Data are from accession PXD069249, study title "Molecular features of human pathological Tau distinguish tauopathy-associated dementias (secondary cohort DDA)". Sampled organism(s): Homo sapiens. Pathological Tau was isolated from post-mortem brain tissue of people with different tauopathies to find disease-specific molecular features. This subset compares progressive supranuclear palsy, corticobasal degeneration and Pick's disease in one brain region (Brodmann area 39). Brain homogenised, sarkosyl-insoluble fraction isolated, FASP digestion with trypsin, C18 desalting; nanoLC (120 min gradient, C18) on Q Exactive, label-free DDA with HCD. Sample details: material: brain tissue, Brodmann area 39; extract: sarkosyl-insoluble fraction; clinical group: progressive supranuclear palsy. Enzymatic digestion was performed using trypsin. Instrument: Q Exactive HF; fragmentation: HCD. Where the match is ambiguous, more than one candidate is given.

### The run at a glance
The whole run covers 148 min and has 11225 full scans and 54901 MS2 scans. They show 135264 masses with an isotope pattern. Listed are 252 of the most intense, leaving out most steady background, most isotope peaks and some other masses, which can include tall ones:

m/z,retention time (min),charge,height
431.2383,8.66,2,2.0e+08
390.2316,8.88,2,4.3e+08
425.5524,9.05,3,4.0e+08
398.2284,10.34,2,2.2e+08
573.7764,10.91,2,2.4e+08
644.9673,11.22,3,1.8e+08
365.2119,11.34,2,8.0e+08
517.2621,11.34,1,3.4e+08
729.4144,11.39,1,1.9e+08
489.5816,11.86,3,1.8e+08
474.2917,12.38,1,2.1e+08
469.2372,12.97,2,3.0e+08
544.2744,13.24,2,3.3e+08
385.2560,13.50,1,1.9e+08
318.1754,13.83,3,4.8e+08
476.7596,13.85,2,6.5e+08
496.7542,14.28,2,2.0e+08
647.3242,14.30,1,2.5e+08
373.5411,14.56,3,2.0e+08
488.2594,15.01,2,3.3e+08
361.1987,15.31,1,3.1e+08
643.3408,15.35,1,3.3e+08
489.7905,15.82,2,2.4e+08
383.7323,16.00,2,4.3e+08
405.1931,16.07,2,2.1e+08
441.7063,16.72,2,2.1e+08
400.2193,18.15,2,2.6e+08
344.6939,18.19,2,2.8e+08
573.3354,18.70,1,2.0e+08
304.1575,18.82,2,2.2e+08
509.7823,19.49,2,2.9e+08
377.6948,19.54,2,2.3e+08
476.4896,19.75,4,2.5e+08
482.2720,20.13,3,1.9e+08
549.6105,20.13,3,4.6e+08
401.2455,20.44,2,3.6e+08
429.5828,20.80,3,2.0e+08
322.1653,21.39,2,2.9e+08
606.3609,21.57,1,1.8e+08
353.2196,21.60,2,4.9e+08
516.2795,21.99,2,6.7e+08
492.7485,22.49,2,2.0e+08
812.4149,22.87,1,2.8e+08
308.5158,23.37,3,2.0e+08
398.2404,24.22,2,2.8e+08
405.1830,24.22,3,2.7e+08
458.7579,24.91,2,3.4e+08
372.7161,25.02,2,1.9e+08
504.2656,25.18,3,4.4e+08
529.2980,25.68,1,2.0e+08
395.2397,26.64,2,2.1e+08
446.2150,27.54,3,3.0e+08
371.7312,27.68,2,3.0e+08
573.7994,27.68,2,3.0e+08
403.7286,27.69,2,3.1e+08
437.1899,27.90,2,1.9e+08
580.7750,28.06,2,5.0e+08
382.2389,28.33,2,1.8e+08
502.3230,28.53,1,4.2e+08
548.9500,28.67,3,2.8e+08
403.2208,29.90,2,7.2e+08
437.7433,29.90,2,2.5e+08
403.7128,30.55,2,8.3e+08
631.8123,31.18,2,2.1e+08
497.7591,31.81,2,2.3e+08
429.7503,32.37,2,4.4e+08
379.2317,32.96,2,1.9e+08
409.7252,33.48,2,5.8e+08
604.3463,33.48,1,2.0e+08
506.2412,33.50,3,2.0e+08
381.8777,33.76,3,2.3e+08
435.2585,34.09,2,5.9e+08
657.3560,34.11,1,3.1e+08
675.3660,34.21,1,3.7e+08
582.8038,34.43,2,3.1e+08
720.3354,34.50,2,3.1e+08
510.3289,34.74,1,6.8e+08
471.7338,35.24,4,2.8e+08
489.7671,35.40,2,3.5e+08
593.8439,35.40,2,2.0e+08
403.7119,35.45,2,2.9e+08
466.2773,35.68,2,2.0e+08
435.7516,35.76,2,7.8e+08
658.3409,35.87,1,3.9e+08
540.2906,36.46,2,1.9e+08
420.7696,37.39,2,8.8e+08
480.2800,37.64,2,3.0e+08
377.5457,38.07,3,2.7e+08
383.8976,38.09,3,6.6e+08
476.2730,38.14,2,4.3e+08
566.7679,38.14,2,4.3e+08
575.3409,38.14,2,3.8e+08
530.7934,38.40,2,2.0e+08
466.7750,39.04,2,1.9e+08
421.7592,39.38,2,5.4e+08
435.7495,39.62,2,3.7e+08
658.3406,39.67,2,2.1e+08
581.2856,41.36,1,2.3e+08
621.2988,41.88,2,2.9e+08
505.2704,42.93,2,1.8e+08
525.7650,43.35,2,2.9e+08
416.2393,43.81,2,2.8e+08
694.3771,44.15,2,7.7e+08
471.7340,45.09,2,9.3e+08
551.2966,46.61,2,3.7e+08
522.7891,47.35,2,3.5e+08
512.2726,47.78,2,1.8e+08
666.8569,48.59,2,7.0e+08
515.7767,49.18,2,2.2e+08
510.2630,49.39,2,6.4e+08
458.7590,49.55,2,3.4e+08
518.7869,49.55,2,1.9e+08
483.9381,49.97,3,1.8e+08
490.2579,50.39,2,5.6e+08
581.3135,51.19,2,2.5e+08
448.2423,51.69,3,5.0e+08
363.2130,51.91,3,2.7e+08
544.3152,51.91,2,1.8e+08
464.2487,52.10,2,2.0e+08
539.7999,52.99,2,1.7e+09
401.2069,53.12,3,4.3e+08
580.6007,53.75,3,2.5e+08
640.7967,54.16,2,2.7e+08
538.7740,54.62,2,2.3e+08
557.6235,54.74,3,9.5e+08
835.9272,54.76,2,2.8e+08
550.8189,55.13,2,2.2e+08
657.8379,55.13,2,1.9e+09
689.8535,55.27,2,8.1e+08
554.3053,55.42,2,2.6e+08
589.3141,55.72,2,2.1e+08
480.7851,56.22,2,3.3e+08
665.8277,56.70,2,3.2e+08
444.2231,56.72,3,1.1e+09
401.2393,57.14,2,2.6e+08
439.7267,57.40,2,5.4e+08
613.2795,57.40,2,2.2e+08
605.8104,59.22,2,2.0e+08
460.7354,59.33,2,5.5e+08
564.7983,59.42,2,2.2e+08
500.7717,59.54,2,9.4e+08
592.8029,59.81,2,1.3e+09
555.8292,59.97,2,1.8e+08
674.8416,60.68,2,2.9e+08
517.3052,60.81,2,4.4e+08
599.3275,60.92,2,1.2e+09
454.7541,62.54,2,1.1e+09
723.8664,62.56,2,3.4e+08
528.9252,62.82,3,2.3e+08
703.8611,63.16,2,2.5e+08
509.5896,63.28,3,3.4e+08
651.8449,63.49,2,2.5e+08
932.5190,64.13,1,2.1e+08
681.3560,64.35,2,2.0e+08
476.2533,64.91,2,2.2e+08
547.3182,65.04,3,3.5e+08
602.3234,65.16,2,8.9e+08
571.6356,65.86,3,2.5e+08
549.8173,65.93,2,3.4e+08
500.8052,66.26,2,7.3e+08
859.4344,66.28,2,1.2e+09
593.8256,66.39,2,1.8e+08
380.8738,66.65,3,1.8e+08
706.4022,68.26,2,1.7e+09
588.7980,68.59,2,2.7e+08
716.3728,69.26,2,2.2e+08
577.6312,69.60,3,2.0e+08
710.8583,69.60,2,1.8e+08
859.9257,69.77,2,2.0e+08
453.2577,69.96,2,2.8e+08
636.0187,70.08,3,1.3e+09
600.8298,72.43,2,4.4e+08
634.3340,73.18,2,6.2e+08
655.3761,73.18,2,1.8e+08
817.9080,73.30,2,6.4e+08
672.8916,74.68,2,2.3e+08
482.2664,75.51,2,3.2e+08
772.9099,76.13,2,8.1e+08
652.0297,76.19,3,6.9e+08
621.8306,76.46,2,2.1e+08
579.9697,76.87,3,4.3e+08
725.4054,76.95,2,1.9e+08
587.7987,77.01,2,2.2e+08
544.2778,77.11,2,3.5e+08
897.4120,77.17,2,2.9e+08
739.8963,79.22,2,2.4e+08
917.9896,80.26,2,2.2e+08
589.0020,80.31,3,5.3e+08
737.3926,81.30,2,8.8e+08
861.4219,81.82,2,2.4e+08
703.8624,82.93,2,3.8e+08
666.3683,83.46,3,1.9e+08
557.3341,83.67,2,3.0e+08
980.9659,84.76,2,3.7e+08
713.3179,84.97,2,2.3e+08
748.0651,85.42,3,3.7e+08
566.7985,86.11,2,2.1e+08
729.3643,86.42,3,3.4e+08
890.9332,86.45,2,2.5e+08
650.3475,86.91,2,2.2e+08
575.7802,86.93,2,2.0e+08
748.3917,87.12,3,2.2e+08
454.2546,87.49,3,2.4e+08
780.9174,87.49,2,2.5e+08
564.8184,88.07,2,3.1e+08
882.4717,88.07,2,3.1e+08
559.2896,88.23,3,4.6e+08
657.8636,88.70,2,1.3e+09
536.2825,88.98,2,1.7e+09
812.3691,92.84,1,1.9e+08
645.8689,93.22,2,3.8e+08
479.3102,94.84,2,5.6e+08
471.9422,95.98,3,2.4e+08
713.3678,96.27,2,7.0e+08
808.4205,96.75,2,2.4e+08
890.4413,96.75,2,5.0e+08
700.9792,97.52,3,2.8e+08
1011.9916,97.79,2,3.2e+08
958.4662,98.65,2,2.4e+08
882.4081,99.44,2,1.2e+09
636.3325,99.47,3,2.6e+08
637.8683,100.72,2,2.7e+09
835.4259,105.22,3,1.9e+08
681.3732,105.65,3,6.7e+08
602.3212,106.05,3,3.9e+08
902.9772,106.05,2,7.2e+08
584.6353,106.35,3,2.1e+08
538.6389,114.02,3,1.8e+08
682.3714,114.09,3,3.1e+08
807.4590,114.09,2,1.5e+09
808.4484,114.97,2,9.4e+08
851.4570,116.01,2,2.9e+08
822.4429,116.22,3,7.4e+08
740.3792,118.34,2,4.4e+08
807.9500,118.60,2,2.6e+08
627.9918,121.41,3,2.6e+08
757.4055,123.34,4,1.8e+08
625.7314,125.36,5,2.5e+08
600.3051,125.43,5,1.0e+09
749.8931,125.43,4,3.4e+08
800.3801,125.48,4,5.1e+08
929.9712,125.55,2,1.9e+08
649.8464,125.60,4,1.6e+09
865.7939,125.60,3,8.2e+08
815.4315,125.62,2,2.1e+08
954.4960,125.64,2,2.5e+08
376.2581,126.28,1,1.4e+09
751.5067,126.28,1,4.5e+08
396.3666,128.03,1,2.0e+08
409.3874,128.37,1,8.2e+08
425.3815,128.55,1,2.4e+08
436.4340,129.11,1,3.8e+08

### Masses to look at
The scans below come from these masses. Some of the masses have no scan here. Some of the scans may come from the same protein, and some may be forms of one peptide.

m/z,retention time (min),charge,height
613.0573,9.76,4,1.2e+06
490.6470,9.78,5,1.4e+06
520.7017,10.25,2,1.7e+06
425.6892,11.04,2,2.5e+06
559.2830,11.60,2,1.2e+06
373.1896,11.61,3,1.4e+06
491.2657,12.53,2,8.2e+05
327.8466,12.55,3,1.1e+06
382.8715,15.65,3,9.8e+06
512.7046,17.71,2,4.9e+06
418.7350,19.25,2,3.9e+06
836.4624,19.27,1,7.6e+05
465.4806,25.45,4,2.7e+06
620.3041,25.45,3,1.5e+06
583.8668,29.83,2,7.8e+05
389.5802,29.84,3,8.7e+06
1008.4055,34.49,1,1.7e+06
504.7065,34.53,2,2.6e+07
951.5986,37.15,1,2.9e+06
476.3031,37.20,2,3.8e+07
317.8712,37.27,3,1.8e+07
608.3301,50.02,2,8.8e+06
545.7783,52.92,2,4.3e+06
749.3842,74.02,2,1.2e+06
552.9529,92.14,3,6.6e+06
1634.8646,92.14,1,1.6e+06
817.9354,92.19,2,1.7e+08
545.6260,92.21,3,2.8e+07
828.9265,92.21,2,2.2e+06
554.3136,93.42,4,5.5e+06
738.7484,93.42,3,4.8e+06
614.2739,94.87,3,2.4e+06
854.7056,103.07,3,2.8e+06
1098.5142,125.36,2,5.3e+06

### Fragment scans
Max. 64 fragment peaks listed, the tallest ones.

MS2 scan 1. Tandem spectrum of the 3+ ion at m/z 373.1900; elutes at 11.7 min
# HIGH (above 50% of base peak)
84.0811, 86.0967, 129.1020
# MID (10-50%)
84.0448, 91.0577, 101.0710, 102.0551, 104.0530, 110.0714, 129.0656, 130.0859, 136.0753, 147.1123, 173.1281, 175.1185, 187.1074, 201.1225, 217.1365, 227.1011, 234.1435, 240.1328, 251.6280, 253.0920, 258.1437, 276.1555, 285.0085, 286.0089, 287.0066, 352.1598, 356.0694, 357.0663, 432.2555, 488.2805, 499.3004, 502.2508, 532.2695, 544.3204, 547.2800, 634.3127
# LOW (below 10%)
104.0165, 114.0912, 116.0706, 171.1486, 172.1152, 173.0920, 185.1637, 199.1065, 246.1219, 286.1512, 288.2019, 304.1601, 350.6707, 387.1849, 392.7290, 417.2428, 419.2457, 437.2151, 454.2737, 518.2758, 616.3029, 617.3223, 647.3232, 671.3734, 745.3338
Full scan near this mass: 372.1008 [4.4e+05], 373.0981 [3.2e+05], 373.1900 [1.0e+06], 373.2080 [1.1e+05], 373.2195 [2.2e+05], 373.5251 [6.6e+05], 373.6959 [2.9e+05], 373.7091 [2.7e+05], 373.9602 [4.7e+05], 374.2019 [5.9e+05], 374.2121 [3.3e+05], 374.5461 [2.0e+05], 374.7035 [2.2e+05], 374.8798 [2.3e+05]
Peak identities:
* 147.1123 = y1 +K
* 276.1555 = y2 +E
* 502.2508 = y4 +PE
* 251.6280 = y4^2
* 745.3338 = y6 +EN
* 437.2151 = y7^2 +K
* 616.3029 = b5
* 129.1020 = y1-H2O
* 130.0859 = y1-NH3
* 258.1437 = y2-H2O
* 387.1849 = y3-H2O
* 217.1365 = a2
* 84.0448 = Imm-E-H2O
* 84.0811 = Imm-K-NH3
* 86.0967 = Imm-L/I
* 102.0551 = Imm-E
* 104.0530 = Imm-M
Best hit: MLKENPEEK (99%)

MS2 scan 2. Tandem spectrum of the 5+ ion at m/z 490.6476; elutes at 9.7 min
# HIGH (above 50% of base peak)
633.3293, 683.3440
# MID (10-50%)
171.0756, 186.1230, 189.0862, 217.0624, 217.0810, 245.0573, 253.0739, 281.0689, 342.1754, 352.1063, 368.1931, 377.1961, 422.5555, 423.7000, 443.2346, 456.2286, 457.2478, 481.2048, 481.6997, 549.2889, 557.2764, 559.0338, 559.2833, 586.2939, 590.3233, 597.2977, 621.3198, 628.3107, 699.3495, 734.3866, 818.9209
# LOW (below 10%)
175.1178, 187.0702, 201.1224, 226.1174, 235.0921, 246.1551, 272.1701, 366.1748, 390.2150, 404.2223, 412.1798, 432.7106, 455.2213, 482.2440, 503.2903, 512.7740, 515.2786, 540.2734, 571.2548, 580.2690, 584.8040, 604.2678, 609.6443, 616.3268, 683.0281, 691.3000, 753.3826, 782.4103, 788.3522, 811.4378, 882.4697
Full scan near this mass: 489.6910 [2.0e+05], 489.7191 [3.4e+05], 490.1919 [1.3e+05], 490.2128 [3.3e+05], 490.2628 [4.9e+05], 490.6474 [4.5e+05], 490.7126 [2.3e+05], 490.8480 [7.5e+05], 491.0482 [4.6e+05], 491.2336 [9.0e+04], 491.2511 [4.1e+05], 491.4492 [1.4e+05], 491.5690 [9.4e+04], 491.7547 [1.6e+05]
Peak identities:
* 175.1178 = y1 +R
* 272.1701 = y2 +P
* 457.2478 = y4 +GQ
* 586.2939 = y5 +E
* 683.3440 = y6 +P
* 342.1754 = y6^2
* 811.4378 = y7 +K
* 882.4697 = y8 +A
* 549.2889 = y10^2 +SQ
* 584.8040 = y11^2 +A
* 633.3293 = y12^2 +P
* 422.5555 = y12^3
* 818.9209 = y16^2
* 621.3198 = y18^3 +PQ
* 683.0281 = y20^3 +GK
* 217.0810 = b2 +SE
* 189.0862 = a2
* 412.1798 = int PQGE
* 455.2213 = int PASQA
* 597.2977 = int PQGEGK
Best hit: SEGEGKPQGEGKPASQAKPEGQPR (99%)

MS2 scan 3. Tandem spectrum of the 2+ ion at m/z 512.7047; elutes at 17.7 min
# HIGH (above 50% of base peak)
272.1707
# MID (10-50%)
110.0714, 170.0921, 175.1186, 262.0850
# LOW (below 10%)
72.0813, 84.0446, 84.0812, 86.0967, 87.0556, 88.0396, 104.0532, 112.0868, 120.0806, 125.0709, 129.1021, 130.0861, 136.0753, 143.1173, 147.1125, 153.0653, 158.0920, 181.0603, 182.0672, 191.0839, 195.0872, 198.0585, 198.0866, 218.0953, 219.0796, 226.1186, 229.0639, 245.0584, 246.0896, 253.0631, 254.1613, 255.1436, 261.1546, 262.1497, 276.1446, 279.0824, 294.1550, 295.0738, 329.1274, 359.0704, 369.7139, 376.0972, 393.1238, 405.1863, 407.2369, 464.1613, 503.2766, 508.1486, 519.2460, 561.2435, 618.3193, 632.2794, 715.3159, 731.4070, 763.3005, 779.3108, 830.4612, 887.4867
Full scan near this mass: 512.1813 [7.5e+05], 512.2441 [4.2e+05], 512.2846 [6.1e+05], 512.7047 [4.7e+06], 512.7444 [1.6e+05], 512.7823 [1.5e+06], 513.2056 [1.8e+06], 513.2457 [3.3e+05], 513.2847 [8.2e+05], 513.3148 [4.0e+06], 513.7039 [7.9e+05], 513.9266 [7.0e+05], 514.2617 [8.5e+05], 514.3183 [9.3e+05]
Peak identities:
* 175.1186 = y1 +R
* 272.1707 = y2 +P
* 561.2435 = y5 +ACD
* 632.2794 = y6 +A
* 779.3108 = y7 +M(+15.99)
* 246.0896 = b2 +NM
* 393.1238 = b3 +M(+15.99)
* 464.1613 = b4 +A
* 158.0920 = y1-NH3
* 254.1613 = y2-H2O
* 255.1436 = y2-NH3
* 715.3159 = y7-CH4SO
* 229.0639 = b2-NH3
* 329.1274 = b3-CH4SO
* 376.0972 = b3-NH3
* 87.0556 = a1
* 218.0953 = a2
* 191.0839 = int M(+15.99)A-CO
* 219.0796 = int M(+15.99)A
* 279.0824 = int MM(+15.99)
* 88.0396 = Imm-D
* 104.0532 = Imm-M
* 112.0868 = Imm-R-NH3
Best hit: NMM(+15.99)AACDPR (90%); or NM(+15.99)MAACDPR (10%)
Likely also present: HGVIVAADSR (2+, m/z 512.78): b2 195.0872, y2 262.1497, b3 294.1550, b4 407.2369, y5 519.2460, y6 618.3193, y9 887.4867

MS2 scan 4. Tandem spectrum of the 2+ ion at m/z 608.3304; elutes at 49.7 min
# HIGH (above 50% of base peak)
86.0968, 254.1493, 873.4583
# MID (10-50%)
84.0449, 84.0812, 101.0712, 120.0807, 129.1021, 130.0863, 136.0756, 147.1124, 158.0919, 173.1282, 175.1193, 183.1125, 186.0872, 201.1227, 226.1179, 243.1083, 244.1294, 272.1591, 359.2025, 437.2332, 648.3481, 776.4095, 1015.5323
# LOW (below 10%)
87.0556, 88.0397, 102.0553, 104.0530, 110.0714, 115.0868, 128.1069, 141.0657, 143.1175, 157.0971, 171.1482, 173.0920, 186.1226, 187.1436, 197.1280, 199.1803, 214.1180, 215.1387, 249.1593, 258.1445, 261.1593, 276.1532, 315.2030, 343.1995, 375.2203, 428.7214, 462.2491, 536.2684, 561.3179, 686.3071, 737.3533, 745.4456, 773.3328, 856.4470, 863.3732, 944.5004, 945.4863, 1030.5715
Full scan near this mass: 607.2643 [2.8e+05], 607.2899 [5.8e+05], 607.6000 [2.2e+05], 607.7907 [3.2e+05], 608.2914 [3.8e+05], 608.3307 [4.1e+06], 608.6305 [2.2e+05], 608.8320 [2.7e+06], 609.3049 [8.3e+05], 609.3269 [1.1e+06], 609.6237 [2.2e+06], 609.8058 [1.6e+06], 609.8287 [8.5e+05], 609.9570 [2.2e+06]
Peak identities:
* 175.1193 = y1 +R
* 462.2491 = y4 +CAL
* 561.3179 = y5 +V
* 648.3481 = y6 +S
* 776.4095 = y7 +Q
* 873.4583 = y8 +P
* 437.2332 = y8^2
* 944.5004 = y9 +A
* 1015.5323 = y10 +A
* 201.1227 = b2 +VT
* 272.1591 = b3 +A
* 343.1995 = b4 +A
* 158.0919 = y1-NH3
* 428.7214 = y8-NH3^2
* 183.1125 = b2-H2O
* 254.1493 = b3-H2O
* 173.1282 = a2
* 315.2030 = a4
* 173.0920 = int TA
* 226.1179 = int PQ
* 244.1294 = int TAA
* 84.0449 = Imm-Q-NH3
* 86.0968 = Imm-L/I
* 101.0712 = Imm-Q
Best hit: VTAAPQSVCALR (99%)

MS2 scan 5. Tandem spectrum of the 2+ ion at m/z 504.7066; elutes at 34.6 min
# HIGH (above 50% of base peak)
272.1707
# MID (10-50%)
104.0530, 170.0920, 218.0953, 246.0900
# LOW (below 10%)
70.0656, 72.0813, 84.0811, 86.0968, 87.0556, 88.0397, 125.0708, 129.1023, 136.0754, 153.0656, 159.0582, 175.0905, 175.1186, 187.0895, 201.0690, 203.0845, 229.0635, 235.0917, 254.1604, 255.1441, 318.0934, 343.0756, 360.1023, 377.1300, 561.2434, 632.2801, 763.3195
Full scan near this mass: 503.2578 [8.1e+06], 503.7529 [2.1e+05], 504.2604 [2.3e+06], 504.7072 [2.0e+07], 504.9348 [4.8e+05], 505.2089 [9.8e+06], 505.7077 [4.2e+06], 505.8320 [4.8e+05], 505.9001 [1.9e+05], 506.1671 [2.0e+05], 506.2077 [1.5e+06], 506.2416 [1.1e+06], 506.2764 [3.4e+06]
Relative to scan 3, this peptide measures about 16.00 Da lighter. The peaks in common include scan 3's b2, y1, y2, y5 and y6. Moved by the same mass: that scan's b3 to 377.1300, y7 to 763.3195.
Peak identities:
* 175.1186 = y1 +R
* 272.1707 = y2 +P
* 561.2434 = y5 +ACD
* 632.2801 = y6 +A
* 763.3195 = y7 +M
* 246.0900 = b2 +NM
* 377.1300 = b3 +M
* 254.1604 = y2-H2O
* 255.1441 = y2-NH3
* 229.0635 = b2-NH3
* 360.1023 = b3-NH3
* 87.0556 = a1
* 218.0953 = a2
* 175.0905 = int MA-CO
* 203.0845 = int MA
* 70.0656 = Imm-P
* 88.0397 = Imm-D
* 104.0530 = Imm-M
Best hit: NMMAACDPR (99%)

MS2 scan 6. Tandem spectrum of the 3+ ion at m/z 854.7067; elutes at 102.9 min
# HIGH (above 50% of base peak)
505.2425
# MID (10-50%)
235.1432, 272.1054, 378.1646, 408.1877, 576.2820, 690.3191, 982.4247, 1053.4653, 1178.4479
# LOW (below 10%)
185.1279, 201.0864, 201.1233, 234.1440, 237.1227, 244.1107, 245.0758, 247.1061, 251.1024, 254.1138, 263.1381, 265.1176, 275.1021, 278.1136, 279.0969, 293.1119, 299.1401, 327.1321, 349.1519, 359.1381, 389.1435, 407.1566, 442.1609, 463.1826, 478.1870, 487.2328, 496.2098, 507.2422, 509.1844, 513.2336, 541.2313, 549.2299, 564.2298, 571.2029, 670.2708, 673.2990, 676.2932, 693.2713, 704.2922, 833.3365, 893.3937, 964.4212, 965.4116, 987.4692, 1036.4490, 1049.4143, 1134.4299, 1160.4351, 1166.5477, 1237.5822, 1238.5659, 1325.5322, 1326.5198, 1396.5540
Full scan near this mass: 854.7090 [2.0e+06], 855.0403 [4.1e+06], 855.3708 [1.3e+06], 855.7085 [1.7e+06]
Peak identities:
* 234.1440 = y2 +SK
* 408.1877 = y3 +C(+71.04)
* 505.2425 = y4 +P
* 576.2820 = y5 +A
* 690.3191 = y6 +N
* 982.4247 = y8 +EY
* 1053.4653 = y9 +A
* 1166.5477 = y10 +I
* 1237.5822 = y11 +A
* 263.1381 = b2 +VY
* 378.1646 = b3 +D
* 541.2313 = b4 +Y
* 704.2922 = b5 +Y
* 833.3365 = b6 +E
* 1049.4143 = b8 +TD
* 1178.4479 = b9 +E
* 1325.5322 = b10 +F
* 1396.5540 = b11 +A
* 487.2328 = y4-H2O
* 673.2990 = y6-NH3
* 964.4212 = y8-H2O
* 965.4116 = y8-NH3
* 1036.4490 = y9-NH3
* 1160.4351 = b9-H2O
* 235.1432 = a2
* 513.2336 = a4
* 676.2932 = a5
* 185.1279 = int AI
* 201.0864 = int AE
* 244.1107 = int PC(+71.04)-CO
* 245.0758 = int DE
* 251.1024 = int YD-CO
* 265.1176 = int YE-CO
* 272.1054 = int PC(+71.04)
* 275.1021 = int YE-H2O
* 278.1136 = int YN
* 279.0969 = int YD
* 293.1119 = int YE
* 299.1401 = int YY-CO
* 327.1321 = int YY
* 349.1519 = int YNA
* 359.1381 = int PC(+71.04)S
* 389.1435 = int EYN-H2O
* 407.1566 = int EYN
* 442.1609 = int YDY
* 463.1826 = int DEFA
* 509.1844 = int YETD
* 571.2029 = int DYYE
Best hit: VYDYYETDEFAIAEYNAPC(+71.04)SK (90%)

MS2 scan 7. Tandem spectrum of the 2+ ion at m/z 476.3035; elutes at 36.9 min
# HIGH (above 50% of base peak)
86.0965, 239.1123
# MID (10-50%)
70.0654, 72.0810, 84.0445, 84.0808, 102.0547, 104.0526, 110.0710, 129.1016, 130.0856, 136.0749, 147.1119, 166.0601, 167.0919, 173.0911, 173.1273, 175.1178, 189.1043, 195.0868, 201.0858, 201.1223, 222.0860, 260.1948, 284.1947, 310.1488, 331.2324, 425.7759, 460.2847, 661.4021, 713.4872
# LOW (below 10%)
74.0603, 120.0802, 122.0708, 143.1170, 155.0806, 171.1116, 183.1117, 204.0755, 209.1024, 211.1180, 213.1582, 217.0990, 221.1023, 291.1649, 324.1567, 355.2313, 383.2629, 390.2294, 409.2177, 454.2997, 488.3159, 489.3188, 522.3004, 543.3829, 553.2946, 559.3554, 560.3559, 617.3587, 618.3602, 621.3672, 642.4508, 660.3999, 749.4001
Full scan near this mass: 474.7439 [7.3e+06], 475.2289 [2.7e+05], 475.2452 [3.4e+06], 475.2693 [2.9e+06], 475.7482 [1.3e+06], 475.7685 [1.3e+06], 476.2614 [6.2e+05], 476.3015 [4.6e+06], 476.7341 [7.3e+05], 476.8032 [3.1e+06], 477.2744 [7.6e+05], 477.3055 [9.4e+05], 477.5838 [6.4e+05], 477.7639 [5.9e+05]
Peak identities:
* 147.1119 = y1 +K
* 260.1948 = y2 +L
* 331.2324 = y3 +A
* 543.3829 = y5 +LV
* 642.4508 = y6 +V
* 713.4872 = y7 +A
* 425.7759 = y8^2 +H
* 239.1123 = b2 +TH
* 310.1488 = b3 +A
* 409.2177 = b4 +V
* 522.3004 = b5 +L
* 621.3672 = b6 +V
* 129.1016 = y1-H2O
* 130.0856 = y1-NH3
* 221.1023 = b2-H2O
* 74.0603 = a1
* 211.1180 = a2
* 143.1170 = int AV-CO
* 171.1116 = int AV
* 209.1024 = int HA
* 213.1582 = int VL
* 284.1947 = int AVL
* 383.2629 = int AVLV
* 72.0810 = Imm-V
* 84.0808 = Imm-K-NH3
* 86.0965 = Imm-L/I
* 110.0710 = Imm-H
Best hit: THAVLVALK (99%)

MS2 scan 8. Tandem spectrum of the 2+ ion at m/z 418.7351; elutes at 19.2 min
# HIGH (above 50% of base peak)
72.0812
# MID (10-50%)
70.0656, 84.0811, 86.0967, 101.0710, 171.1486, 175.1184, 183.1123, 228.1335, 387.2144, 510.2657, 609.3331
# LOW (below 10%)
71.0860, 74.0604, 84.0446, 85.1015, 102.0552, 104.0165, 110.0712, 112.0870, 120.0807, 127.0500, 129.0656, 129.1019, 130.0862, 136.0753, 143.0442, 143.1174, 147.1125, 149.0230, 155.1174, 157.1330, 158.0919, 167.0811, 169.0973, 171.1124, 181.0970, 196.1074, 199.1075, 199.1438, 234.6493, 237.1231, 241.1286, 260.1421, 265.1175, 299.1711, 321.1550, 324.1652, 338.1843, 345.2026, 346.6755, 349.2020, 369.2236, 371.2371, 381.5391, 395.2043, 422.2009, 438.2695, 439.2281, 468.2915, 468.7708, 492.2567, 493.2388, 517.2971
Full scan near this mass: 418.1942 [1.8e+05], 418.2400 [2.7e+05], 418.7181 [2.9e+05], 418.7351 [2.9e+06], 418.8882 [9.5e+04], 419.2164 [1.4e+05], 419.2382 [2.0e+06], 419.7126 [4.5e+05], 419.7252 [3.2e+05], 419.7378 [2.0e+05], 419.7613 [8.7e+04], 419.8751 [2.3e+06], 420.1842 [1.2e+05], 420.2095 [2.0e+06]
Peak identities:
* 175.1184 = y1 +R
* 338.1843 = y2 +Y
* 439.2281 = y3 +T
* 510.2657 = y4 +A
* 609.3331 = y5 +V
* 129.0656 = b2 +GA
* 228.1335 = b3 +V
* 158.0919 = y1-NH3
* 321.1550 = y2-NH3
* 422.2009 = y3-NH3
* 492.2567 = y4-H2O
* 493.2388 = y4-NH3
* 101.0710 = a2
* 143.1174 = int AV-CO
* 171.1124 = int AV
* 171.1486 = int VV-CO
* 199.1438 = int VV
* 237.1231 = int TY-CO
* 265.1175 = int TY
* 72.0812 = Imm-V
* 74.0604 = Imm-T
* 112.0870 = Imm-R-NH3
* 136.0753 = Imm-Y
Best hit: GAVVATYR (99%)

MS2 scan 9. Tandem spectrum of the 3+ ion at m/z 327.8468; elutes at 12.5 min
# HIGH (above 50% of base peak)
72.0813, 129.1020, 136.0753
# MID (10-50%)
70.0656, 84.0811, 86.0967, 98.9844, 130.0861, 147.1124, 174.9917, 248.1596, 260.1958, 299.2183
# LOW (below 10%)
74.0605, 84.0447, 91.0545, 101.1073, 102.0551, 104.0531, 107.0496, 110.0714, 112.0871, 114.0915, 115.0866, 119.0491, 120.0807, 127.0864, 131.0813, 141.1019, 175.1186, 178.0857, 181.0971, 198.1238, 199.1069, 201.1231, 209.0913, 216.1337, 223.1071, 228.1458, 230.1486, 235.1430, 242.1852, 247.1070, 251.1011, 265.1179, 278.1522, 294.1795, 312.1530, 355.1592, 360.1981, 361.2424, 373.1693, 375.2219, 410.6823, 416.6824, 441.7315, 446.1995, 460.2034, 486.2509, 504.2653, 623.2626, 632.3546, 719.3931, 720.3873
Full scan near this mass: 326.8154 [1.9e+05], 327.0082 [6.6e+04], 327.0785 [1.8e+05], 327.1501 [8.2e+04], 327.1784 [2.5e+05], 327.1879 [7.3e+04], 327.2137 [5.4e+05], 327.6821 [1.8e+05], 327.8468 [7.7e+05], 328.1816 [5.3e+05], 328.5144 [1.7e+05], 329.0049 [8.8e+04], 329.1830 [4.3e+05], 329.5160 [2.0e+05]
Peak identities:
* 147.1124 = y1 +K
* 74.0605 = y1^2
* 260.1958 = y2 +L
* 375.2219 = y3 +D
* 504.2653 = y4 +E
* 632.3546 = y5 +K
* 719.3931 = y6 +S
* 360.1981 = y6^2
* 441.7315 = y7^2 +Y
* 129.1020 = y1-H2O
* 130.0861 = y1-NH3
* 242.1852 = y2-H2O
* 486.2509 = y4-H2O
* 235.1430 = a2
* 198.1238 = int SK-H2O
* 216.1337 = int SK
* 223.1071 = int YS-CO
* 251.1011 = int YS
* 355.1592 = int KED-H2O
* 373.1693 = int KED
* 460.2034 = int SKED
* 72.0813 = Imm-V
* 84.0447 = Imm-E-H2O
* 84.0811 = Imm-K-NH3
* 86.0967 = Imm-L/I
* 101.1073 = Imm-K
* 102.0551 = Imm-E
* 136.0753 = Imm-Y
Best hit: VYSKEDLK (99%)

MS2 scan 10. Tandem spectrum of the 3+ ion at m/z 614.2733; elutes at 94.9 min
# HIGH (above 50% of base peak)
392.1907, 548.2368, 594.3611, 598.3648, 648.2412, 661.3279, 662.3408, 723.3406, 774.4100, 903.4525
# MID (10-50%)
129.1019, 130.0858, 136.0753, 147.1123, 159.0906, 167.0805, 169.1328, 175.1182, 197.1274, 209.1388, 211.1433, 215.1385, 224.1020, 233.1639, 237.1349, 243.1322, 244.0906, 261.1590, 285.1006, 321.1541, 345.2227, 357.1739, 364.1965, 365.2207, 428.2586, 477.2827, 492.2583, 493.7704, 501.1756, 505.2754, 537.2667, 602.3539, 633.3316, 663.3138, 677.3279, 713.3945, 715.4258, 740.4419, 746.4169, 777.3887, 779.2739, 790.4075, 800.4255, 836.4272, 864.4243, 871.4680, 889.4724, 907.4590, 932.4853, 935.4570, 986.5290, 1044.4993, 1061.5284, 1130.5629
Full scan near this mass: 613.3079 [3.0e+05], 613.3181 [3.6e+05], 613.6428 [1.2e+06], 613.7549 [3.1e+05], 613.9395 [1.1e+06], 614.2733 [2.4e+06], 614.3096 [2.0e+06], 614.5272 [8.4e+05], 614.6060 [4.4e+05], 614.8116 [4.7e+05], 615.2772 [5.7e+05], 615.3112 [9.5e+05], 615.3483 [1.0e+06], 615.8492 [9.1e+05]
Peak identities:
* 147.1123 = y1 +K
* 602.3539 = y5
* 715.4258 = y6 +L
* 932.4853 = y8 +CN
* 1061.5284 = y9 +E
* 285.1006 = b2 +HM(+15.99)
* 501.1756 = b4 +SE
* 648.2412 = b5 +F
* 779.2739 = b6 +M
* 129.1019 = y1-H2O
* 130.0858 = y1-NH3
* 1044.4993 = y9-NH3
* 357.1739 = int LNE
Best hit: HM(+15.99)SEFMECNLNELVK isolated at M+1 (99%)

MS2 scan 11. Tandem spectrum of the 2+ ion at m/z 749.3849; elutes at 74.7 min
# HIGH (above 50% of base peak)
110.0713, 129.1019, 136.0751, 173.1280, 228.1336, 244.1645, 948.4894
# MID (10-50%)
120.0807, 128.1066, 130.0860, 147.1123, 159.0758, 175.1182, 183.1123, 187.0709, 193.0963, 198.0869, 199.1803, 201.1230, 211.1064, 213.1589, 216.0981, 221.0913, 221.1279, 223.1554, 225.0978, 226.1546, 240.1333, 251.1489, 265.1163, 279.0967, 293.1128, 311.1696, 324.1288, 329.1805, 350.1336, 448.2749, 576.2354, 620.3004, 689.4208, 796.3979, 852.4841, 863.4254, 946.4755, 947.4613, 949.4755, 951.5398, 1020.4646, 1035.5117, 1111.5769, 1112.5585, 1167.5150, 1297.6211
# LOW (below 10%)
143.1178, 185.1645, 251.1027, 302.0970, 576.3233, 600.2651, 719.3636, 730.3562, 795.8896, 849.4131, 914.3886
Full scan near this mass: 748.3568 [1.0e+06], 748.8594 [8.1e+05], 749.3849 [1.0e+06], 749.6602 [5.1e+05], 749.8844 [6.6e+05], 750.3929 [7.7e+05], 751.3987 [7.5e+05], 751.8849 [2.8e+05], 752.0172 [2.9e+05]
Peak identities:
* 147.1123 = y1 +K
* 448.2749 = y4 +TSL
* 689.4208 = y6 +LQ
* 852.4841 = y7 +Y
* 951.5398 = y8 +V
* 1111.5769 = y10 +GC
* 1297.6211 = y12 +GE
* 201.1230 = b2 +VT
* 129.1019 = y1-H2O
* 130.0860 = y1-NH3
* 183.1123 = b2-H2O
* 240.1333 = b3-H2O
* 173.1280 = a2
* 136.0751 = Imm-Y
Best hit: VTGEGCVYLQTSLK (99%)

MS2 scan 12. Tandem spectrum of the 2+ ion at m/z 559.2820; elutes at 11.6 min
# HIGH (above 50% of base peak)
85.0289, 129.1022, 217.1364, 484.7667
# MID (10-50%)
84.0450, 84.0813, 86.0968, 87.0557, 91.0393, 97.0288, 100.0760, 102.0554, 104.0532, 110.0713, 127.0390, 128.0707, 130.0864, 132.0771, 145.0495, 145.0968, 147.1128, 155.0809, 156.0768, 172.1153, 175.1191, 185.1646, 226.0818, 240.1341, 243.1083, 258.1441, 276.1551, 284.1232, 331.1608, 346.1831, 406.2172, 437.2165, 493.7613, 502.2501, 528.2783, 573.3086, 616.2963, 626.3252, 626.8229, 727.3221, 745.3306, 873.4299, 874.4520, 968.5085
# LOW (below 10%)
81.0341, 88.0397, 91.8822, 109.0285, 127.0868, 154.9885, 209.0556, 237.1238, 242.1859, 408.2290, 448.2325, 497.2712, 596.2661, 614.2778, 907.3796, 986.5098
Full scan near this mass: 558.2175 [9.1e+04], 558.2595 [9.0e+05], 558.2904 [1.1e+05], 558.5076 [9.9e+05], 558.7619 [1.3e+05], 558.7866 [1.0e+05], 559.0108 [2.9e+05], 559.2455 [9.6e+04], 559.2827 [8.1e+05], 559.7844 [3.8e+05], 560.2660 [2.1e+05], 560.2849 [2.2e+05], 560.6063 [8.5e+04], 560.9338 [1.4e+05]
The same neutral mass as scan 1, in a different charge state and at about the same time. Shared peaks include that scan's y1, y2, y4, y6 and y7^2.
Peak identities:
* 147.1128 = y1 +K
* 276.1551 = y2 +E
* 502.2501 = y4 +PE
* 616.2963 = y5 +N
* 745.3306 = y6 +E
* 873.4299 = y7 +K
* 437.2165 = y7^2
* 986.5098 = y8 +L
* 493.7613 = y8^2
* 129.1022 = y1-H2O
* 130.0864 = y1-NH3
* 258.1441 = y2-H2O
* 727.3221 = y6-H2O
* 968.5085 = y8-H2O
* 217.1364 = a2
* 84.0450 = Imm-E-H2O
* 84.0813 = Imm-K-NH3
* 86.0968 = Imm-L/I
* 87.0557 = Imm-N
* 102.0554 = Imm-E
* 104.0532 = Imm-M
Best hit: MLKENPEEK (99%)

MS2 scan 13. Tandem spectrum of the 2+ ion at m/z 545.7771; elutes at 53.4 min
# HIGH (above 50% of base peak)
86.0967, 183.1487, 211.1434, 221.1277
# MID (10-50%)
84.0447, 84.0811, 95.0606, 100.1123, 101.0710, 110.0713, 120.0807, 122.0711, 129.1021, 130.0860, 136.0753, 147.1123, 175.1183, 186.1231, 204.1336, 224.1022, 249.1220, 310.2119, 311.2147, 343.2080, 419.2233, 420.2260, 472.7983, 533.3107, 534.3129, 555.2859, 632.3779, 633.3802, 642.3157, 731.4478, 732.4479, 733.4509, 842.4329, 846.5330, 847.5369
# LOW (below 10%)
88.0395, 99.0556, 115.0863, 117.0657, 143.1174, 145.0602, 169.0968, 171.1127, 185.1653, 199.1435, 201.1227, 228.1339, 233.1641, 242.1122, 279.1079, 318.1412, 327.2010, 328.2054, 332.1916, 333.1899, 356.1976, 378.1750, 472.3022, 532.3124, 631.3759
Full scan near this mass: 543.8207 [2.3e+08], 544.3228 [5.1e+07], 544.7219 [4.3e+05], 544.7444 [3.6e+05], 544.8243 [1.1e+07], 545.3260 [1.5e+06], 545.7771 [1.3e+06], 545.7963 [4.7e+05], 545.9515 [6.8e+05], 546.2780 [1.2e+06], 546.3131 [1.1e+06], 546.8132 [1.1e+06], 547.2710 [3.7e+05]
Peak identities:
* 175.1183 = y1 +R
* 343.2080 = y3 +AP
* 555.2859 = y5 +PD
* 642.3157 = y6 +S
* 842.4329 = y8 +SL
* 249.1220 = b2 +TF
* 318.1412 = b3-H2O
* 221.1277 = a2
* 86.0967 = Imm-L/I
* 88.0395 = Imm-D
* 120.0807 = Imm-F
Best hit: TFSLSPDAPR (90%)

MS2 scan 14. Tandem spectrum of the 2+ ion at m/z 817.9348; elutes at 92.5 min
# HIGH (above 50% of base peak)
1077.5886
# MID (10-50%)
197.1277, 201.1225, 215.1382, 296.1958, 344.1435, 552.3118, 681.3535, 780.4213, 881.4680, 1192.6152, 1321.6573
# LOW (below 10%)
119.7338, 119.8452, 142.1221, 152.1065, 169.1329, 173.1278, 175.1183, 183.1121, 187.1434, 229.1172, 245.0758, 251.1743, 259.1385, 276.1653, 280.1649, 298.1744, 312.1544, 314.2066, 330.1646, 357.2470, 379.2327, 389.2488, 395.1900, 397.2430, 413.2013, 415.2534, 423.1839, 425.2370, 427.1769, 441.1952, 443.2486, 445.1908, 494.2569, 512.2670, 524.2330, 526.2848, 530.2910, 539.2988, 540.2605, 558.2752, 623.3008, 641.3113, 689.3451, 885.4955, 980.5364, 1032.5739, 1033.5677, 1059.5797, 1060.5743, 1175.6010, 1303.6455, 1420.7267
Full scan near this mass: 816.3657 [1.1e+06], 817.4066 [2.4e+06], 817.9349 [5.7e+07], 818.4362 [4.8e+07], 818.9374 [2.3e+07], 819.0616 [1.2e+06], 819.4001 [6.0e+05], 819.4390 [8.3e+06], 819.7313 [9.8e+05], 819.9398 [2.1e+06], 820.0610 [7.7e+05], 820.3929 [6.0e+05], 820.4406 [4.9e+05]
Peak identities:
* 175.1183 = y1 +R
* 276.1653 = y2 +T
* 389.2488 = y3 +I
* 552.3118 = y4 +Y
* 681.3535 = y5 +E
* 780.4213 = y6 +V
* 881.4680 = y7 +T
* 980.5364 = y8 +V
* 1077.5886 = y9 +P
* 539.2988 = y9^2
* 1192.6152 = y10 +D
* 1321.6573 = y11 +E
* 1420.7267 = y12 +V
* 215.1382 = b2 +LT
* 314.2066 = b3 +V
* 443.2486 = b4 +E
* 558.2752 = b5 +D
* 259.1385 = y2-NH3
* 1059.5797 = y9-H2O
* 530.2910 = y9-H2O^2
* 1303.6455 = y11-H2O
* 197.1277 = b2-H2O
* 296.1958 = b3-H2O
* 425.2370 = b4-H2O
* 540.2605 = b5-H2O
* 187.1434 = a2
* 415.2534 = a4
* 173.1278 = int TV-CO
* 183.1121 = int TV-H2O
* 201.1225 = int TV
* 229.1172 = int VE
* 245.0758 = int ED
* 280.1649 = int PVT-H2O
* 298.1744 = int PVT
* 312.1544 = int DPV
* 330.1646 = int TVE
* 344.1435 = int VED
* 397.2430 = int PVTV
* 413.2013 = int DPVT
* 441.1952 = int VEDP
* 445.1908 = int TVED
* 526.2848 = int PVTVE
* 689.3451 = int PVTVEY
* 1060.5743 = y9-H2O M+1
Best hit: LTVEDPVTVEYITR (99%)

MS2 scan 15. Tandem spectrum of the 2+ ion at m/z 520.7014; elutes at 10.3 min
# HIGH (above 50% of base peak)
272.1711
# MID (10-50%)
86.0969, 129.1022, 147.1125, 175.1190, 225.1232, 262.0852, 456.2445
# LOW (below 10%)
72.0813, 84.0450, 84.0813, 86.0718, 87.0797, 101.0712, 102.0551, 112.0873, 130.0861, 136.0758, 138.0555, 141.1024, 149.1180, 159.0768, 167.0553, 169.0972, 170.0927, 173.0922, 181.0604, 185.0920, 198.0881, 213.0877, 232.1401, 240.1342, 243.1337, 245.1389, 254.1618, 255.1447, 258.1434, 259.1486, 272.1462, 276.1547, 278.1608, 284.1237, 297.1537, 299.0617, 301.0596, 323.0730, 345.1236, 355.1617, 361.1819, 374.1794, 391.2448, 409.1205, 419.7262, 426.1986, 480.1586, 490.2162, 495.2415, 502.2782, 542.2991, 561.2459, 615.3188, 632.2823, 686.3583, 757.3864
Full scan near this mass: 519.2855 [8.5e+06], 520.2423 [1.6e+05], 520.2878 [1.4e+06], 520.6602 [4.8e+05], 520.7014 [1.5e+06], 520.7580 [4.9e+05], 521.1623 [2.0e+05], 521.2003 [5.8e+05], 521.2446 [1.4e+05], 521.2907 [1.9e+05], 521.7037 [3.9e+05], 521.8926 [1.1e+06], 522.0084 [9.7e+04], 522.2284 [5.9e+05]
Relative to scan 3, the neutral mass is about 15.99 Da heavier. The peaks in common include scan 3's y1, y2, y5 and y6. Moved by the same mass: that scan's b2 to 262.0852, b3 to 409.1205, b4 to 480.1586.
Peak identities:
* 175.1190 = y1 +R
* 272.1711 = y2 +P
* 561.2459 = y5 +ACD
* 632.2823 = y6 +A
* 262.0852 = b2 +NM(+15.99)
* 409.1205 = b3 +M(+15.99)
* 480.1586 = b4 +A
* 254.1618 = y2-H2O
* 255.1447 = y2-NH3
* 198.0881 = b2-CH4SO
* 345.1236 = b3-CH4SO
* 112.0873 = Imm-R-NH3
Best hit: NM(+15.99)M(+15.99)AACDPR (99%)

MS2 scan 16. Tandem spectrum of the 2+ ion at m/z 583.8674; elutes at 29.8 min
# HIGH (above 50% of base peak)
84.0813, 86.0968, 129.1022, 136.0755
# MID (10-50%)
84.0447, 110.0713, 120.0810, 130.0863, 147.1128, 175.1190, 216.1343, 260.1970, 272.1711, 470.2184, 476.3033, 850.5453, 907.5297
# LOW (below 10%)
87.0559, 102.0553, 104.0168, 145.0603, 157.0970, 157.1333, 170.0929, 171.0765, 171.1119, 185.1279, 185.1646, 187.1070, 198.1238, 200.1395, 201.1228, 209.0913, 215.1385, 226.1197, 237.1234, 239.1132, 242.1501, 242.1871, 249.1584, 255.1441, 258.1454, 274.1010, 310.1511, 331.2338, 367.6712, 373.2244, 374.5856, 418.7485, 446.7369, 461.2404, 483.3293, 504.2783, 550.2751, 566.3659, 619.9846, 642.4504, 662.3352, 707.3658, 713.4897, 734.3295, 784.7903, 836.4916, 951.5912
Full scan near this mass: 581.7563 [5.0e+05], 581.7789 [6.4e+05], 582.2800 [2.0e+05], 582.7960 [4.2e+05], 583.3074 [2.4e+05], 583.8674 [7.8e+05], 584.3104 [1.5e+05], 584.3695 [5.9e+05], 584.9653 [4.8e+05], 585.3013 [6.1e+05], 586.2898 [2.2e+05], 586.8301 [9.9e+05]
Relative to scan 7, this peptide measures about 215.13 Da heavier. Shared peaks include that scan's y1, y2, y3, y6 and y7. Moved by the same mass: that scan's b6 to 836.4916 (b8 here).
Peak identities:
* 147.1128 = y1 +K
* 260.1970 = y2 +L
* 331.2338 = y3 +A
* 642.4504 = y6 +VLV
* 713.4897 = y7 +A
* 850.5453 = y8 +H
* 951.5912 = y9 +T
* 476.3033 = y9^2
* 216.1343 = b2 +SK
* 836.4916 = b8
* 418.7485 = b8^2
* 907.5297 = b9 +A
* 129.1022 = y1-H2O
* 130.0863 = y1-NH3
* 242.1871 = y2-H2O
* 198.1238 = b2-H2O
* 310.1511 = int THA
* 84.0813 = Imm-K-NH3
* 86.0968 = Imm-L/I
* 110.0713 = Imm-H
Best hit: SKTHAVLVALK (99%)

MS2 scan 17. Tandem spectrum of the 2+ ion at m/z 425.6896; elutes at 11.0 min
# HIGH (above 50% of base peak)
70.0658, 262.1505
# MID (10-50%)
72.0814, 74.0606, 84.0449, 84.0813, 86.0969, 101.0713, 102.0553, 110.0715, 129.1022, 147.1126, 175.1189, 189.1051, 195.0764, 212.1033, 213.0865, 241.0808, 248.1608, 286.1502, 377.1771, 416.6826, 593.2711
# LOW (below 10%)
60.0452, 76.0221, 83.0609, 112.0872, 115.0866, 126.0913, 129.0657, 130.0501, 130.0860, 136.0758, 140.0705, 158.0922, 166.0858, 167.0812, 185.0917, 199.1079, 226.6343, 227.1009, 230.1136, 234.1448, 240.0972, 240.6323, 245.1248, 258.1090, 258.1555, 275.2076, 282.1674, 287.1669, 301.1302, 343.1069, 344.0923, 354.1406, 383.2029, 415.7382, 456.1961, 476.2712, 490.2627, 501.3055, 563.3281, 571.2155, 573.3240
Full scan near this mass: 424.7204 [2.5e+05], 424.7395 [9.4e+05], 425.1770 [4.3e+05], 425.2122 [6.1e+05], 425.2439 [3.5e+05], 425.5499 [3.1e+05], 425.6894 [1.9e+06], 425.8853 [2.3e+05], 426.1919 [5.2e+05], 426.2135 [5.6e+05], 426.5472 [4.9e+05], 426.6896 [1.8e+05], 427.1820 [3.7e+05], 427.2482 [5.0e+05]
Peak identities:
* 175.1189 = y1 +R
* 262.1505 = y2 +S
* 377.1771 = y3 +D
* 490.2627 = y4 +L
* 593.2711 = y5 +C
* 258.1090 = b2 +QE
* 158.0922 = y1-NH3
* 245.1248 = y2-NH3
* 240.0972 = b2-H2O
* 241.0808 = b2-NH3
* 343.1069 = b3-H2O
* 344.0923 = b3-NH3
* 456.1961 = b4-H2O
* 571.2155 = b5-H2O
* 101.0713 = a1
* 230.1136 = a2
* 416.6826 = p-H2O^2
* 60.0452 = Imm-S
* 84.0449 = Imm-E-H2O
* 86.0969 = Imm-L/I
* 102.0553 = Imm-E
* 112.0872 = Imm-R-NH3
Best hit: QECLDSR (99%)

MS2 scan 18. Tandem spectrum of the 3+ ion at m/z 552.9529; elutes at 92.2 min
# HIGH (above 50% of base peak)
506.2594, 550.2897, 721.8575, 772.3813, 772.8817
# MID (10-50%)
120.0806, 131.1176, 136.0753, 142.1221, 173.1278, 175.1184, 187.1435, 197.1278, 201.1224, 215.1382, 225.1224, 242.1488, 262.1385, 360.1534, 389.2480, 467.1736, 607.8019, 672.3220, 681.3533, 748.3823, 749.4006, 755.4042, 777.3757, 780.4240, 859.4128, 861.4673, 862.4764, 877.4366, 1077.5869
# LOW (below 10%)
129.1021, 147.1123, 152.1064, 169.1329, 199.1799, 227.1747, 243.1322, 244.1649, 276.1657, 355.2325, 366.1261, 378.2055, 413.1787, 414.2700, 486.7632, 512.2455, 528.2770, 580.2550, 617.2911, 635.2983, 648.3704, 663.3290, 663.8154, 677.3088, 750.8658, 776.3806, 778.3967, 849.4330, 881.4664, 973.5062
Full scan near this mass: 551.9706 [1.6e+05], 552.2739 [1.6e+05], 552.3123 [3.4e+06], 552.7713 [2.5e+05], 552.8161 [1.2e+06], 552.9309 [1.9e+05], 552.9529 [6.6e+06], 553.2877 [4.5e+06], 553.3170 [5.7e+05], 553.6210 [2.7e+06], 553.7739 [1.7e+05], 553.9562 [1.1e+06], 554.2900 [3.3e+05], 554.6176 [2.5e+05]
Relative to scan 14, this peptide measures about 21.98 Da heavier. Recurring here: that scan's b2, y1, y2, y3, y5, y6, y7 and y9. Shifted by that mass: scan 14's b5 to 580.2550.
Peak identities:
* 175.1184 = y1 +R
* 276.1657 = y2 +T
* 389.2480 = y3 +I
* 681.3533 = y5 +EY
* 780.4240 = y6 +V
* 881.4664 = y7 +T
* 1077.5869 = y9 +PV
* 607.8019 = y10^2 +D(+21.98)
* 672.3220 = y11^2 +E
* 721.8575 = y12^2 +V
* 772.3813 = y13^2 +T
* 215.1382 = b2 +LT
* 580.2550 = b5 +VED(+21.98)
* 677.3088 = b6 +P
* 776.3806 = b7 +V
* 663.8154 = y11-NH3^2
* 197.1278 = b2-H2O
* 859.4128 = b8-H2O
* 187.1435 = a2
* 748.3823 = a7
* 366.1261 = int VED(+21.98)
* 467.1736 = int TVED(+21.98)
* 136.0753 = Imm-Y
* 772.8817 = y13^2 M+1
Best hit: LTVEDPVTVEYITR and a sodium ion in place of a proton (+21.982 Da), position not fixed by the fragments (90%)

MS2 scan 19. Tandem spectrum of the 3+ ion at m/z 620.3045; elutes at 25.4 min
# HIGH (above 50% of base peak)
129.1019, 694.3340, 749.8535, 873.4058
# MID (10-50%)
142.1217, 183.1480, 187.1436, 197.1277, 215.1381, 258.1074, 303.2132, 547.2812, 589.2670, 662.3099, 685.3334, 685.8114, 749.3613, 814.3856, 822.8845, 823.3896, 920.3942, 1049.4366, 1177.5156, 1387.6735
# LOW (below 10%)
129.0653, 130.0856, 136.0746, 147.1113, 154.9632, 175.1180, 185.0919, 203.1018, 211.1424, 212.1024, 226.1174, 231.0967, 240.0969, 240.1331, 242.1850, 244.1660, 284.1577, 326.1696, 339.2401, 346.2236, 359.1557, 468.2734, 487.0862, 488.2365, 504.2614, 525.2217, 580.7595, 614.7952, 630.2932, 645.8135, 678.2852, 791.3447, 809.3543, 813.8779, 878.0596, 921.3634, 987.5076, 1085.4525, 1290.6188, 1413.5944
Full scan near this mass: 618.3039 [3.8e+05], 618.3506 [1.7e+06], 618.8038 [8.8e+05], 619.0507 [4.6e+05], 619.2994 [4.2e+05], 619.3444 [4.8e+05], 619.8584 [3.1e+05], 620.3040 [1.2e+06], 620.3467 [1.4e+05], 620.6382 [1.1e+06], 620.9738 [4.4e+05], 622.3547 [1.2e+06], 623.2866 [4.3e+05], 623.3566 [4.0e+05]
Peak identities:
* 147.1113 = y1 +K
* 303.2132 = y2 +R
* 547.2812 = y4 +ED
* 662.3099 = y5 +D
* 791.3447 = y6 +E
* 920.3942 = y7 +E
* 1049.4366 = y8 +E
* 525.2217 = y8^2
* 1177.5156 = y9 +K
* 589.2670 = y9^2
* 1290.6188 = y10 +L
* 645.8135 = y10^2
* 1387.6735 = y11 +P
* 694.3340 = y11^2
* 822.8845 = y13^2 +EQ
* 873.4058 = y14^2 +T
* 215.1381 = b2 +IT
* 129.1019 = y1-H2O
* 130.0856 = y1-NH3
* 580.7595 = y9-NH3^2
* 685.3334 = y11-H2O^2
* 749.3613 = y12-H2O^2
* 749.8535 = y12-NH3^2
* 813.8779 = y13-H2O^2
* 814.3856 = y13-NH3^2
* 197.1277 = b2-H2O
* 326.1696 = b3-H2O
* 187.1436 = a2
* 183.1480 = int PL-CO
* 203.1018 = int TE-CO
* 211.1424 = int PL
* 226.1174 = int QP
* 231.0967 = int TE
* 240.0969 = int EQ-H2O
* 242.1850 = int LK
* 258.1074 = int EQ
* 339.2401 = int PLK
* 359.1557 = int TEQ
* 823.3896 = y13^2 M+1
Best hit: ITEQPLKEEEDEDRK (99%)

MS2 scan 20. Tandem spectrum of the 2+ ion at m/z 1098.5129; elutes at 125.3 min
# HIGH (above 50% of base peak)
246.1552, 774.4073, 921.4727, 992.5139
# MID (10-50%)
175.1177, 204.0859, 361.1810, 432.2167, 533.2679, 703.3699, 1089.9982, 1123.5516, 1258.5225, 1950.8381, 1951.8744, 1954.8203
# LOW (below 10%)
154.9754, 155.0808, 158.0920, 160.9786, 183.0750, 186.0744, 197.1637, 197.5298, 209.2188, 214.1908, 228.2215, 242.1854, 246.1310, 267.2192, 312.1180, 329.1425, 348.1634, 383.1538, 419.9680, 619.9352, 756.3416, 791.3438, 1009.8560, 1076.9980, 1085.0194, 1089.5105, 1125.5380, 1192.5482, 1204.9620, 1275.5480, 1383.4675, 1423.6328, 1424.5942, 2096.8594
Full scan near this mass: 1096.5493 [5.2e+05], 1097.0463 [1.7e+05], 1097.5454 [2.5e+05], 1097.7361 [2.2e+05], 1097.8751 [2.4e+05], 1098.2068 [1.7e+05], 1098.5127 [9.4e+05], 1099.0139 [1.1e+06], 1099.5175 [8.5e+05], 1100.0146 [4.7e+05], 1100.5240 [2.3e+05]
Peak identities:
* 175.1177 = y1 +R
* 246.1552 = y2 +A
* 361.1810 = y3 +D
* 432.2167 = y4 +A
* 533.2679 = y5 +T
* 703.3699 = y7 +GL
* 774.4073 = y8 +A
* 921.4727 = y9 +F
* 992.5139 = y10 +A
* 1954.8203 = y19
* 242.1854 = b2 +KI
* 1275.5480 = b12
* 158.0920 = y1-NH3
* 1258.5225 = b12-NH3
* 214.1908 = a2
* 1089.5105 = p-H2O^2
* 1089.9982 = p-NH3^2
* 329.1425 = int DNV
Best hit: KICALD(-18.01)DNVCM(+15.99)AFAGLTADAR (40%); or KICALDD(-18.01)NVCM(+15.99)AFAGLTADAR (40%)

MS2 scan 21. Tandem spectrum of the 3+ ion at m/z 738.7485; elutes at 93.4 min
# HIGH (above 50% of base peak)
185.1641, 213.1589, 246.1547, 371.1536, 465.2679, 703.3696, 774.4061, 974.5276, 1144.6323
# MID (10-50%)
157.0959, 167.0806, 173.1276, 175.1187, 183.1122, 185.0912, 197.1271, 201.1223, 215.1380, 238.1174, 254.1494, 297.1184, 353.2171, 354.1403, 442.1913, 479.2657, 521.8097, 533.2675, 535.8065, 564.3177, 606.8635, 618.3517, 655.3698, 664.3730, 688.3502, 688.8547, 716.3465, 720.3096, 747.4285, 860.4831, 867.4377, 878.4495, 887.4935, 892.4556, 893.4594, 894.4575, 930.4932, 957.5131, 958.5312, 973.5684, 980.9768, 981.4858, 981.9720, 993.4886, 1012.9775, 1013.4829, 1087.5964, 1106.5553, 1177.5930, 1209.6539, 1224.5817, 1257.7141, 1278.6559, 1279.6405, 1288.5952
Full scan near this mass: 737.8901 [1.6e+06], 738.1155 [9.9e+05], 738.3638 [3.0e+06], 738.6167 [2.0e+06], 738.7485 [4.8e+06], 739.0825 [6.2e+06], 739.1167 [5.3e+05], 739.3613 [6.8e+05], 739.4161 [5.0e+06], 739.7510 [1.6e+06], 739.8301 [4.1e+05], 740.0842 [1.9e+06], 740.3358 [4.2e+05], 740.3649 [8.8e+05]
Peak identities:
* 175.1187 = y1 +R
* 246.1547 = y2 +A
* 533.2675 = y5 +TAD
* 703.3696 = y7 +GL
* 774.4061 = y8 +A
* 887.4935 = y9 +I
* 974.5276 = y10 +S
* 1087.5964 = y11 +I
* 1144.6323 = y12 +G
* 1257.7141 = y13 +I
* 930.4932 = y18^2
* 957.5131 = b8
* 479.2657 = b8^2
* 535.8065 = b9^2 +I
* 564.3177 = b10^2 +G
* 664.3730 = b12^2 +IS
* 655.3698 = b12-H2O^2
* 747.4285 = b14-H2O^2
Best hit: KILHVDNHIGISIAGLTADAR (99%)

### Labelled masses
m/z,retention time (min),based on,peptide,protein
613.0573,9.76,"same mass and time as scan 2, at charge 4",SEGEGKPQGEGKPASQAKPEGQPR,TCEAL6
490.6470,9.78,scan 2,SEGEGKPQGEGKPASQAKPEGQPR,TCEAL6
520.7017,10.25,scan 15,NM(+15.99)M(+15.99)AACDPR,TUBB2A (or a close relative)
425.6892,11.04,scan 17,QECLDSR,PSMA1
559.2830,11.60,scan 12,MLKENPEEK,ERMN
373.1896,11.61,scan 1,MLKENPEEK,ERMN
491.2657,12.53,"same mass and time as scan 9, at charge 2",VYSKEDLK,PADI2
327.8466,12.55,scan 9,VYSKEDLK,PADI2
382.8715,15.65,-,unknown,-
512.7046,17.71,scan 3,NMM(+15.99)AACDPR (site uncertain),TUBB2A (or a close relative)
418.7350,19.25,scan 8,GAVVATYR,NIT1
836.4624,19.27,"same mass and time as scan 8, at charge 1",GAVVATYR,NIT1
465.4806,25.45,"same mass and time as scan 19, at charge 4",ITEQPLKEEEDEDRK,ERMN
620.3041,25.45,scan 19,ITEQPLKEEEDEDRK,ERMN
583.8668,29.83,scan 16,SKTHAVLVALK,PSMA1
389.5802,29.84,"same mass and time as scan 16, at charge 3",SKTHAVLVALK,PSMA1
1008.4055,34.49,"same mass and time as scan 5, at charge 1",NMMAACDPR,TUBB2A (or a close relative)
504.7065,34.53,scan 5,NMMAACDPR,TUBB2A (or a close relative)
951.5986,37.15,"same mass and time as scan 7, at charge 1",THAVLVALK,PSMA1
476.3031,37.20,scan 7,THAVLVALK,PSMA1
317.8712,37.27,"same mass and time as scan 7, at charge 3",THAVLVALK,PSMA1
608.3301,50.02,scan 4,VTAAPQSVCALR,A2M
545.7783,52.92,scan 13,TFSLSPDAPR,ICAM5
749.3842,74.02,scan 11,VTGEGCVYLQTSLK,A2M
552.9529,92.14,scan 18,"LTVEDPVTVEYITR and a sodium ion in place of a proton (+21.982 Da), position not fixed by the fragments",PSMA7 (or a close relative)
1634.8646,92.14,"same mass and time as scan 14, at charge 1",LTVEDPVTVEYITR,PSMA7 (or a close relative)
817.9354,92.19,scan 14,LTVEDPVTVEYITR,PSMA7 (or a close relative)
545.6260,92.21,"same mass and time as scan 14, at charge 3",LTVEDPVTVEYITR,PSMA7 (or a close relative)
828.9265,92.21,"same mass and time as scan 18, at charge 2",LTVEDPVTVEYITR + a sodium ion in place of a proton (+21.982 Da) (site open),PSMA7 (or a close relative)
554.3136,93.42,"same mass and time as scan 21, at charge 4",KILHVDNHIGISIAGLTADAR,PSMA1
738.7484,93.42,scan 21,KILHVDNHIGISIAGLTADAR,PSMA1
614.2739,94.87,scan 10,HM(+15.99)SEFMECNLNELVK isolated at M+1,PSMA1
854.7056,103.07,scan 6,VYDYYETDEFAIAEYNAPC(+71.04)SK,A2M
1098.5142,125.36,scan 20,KICALD(-18.01)DNVCM(+15.99)AFAGLTADAR (site uncertain),PSMA7

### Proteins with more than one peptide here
- Scans 1, 12 and 19: 2 peptides of Ermin (ERMN, Q8TAM6). These scans cover residues 78-86 and 134-148 of its 284 residues.
- Scans 4, 6 and 11: 3 peptides of Alpha-2-macroglobulin (A2M, P01023). These scans cover residues 587-598, 1316-1329 and 1449-1469 of its 1474 residues.
- Scans 7, 10, 16, 17 and 21: 5 peptides of Proteasome subunit alpha type-1 (PSMA1, P25786). These scans cover residues 40-50, 62-82, 90-96 and 175-189 of its 263 residues.
- Scans 14, 18 and 20: 2 peptides of Proteasome subunit alpha type-7 (PSMA7, O14818). These scans cover residues 61-81 and 96-109 of its 248 residues. 1 of the peptides could also come from a close relative.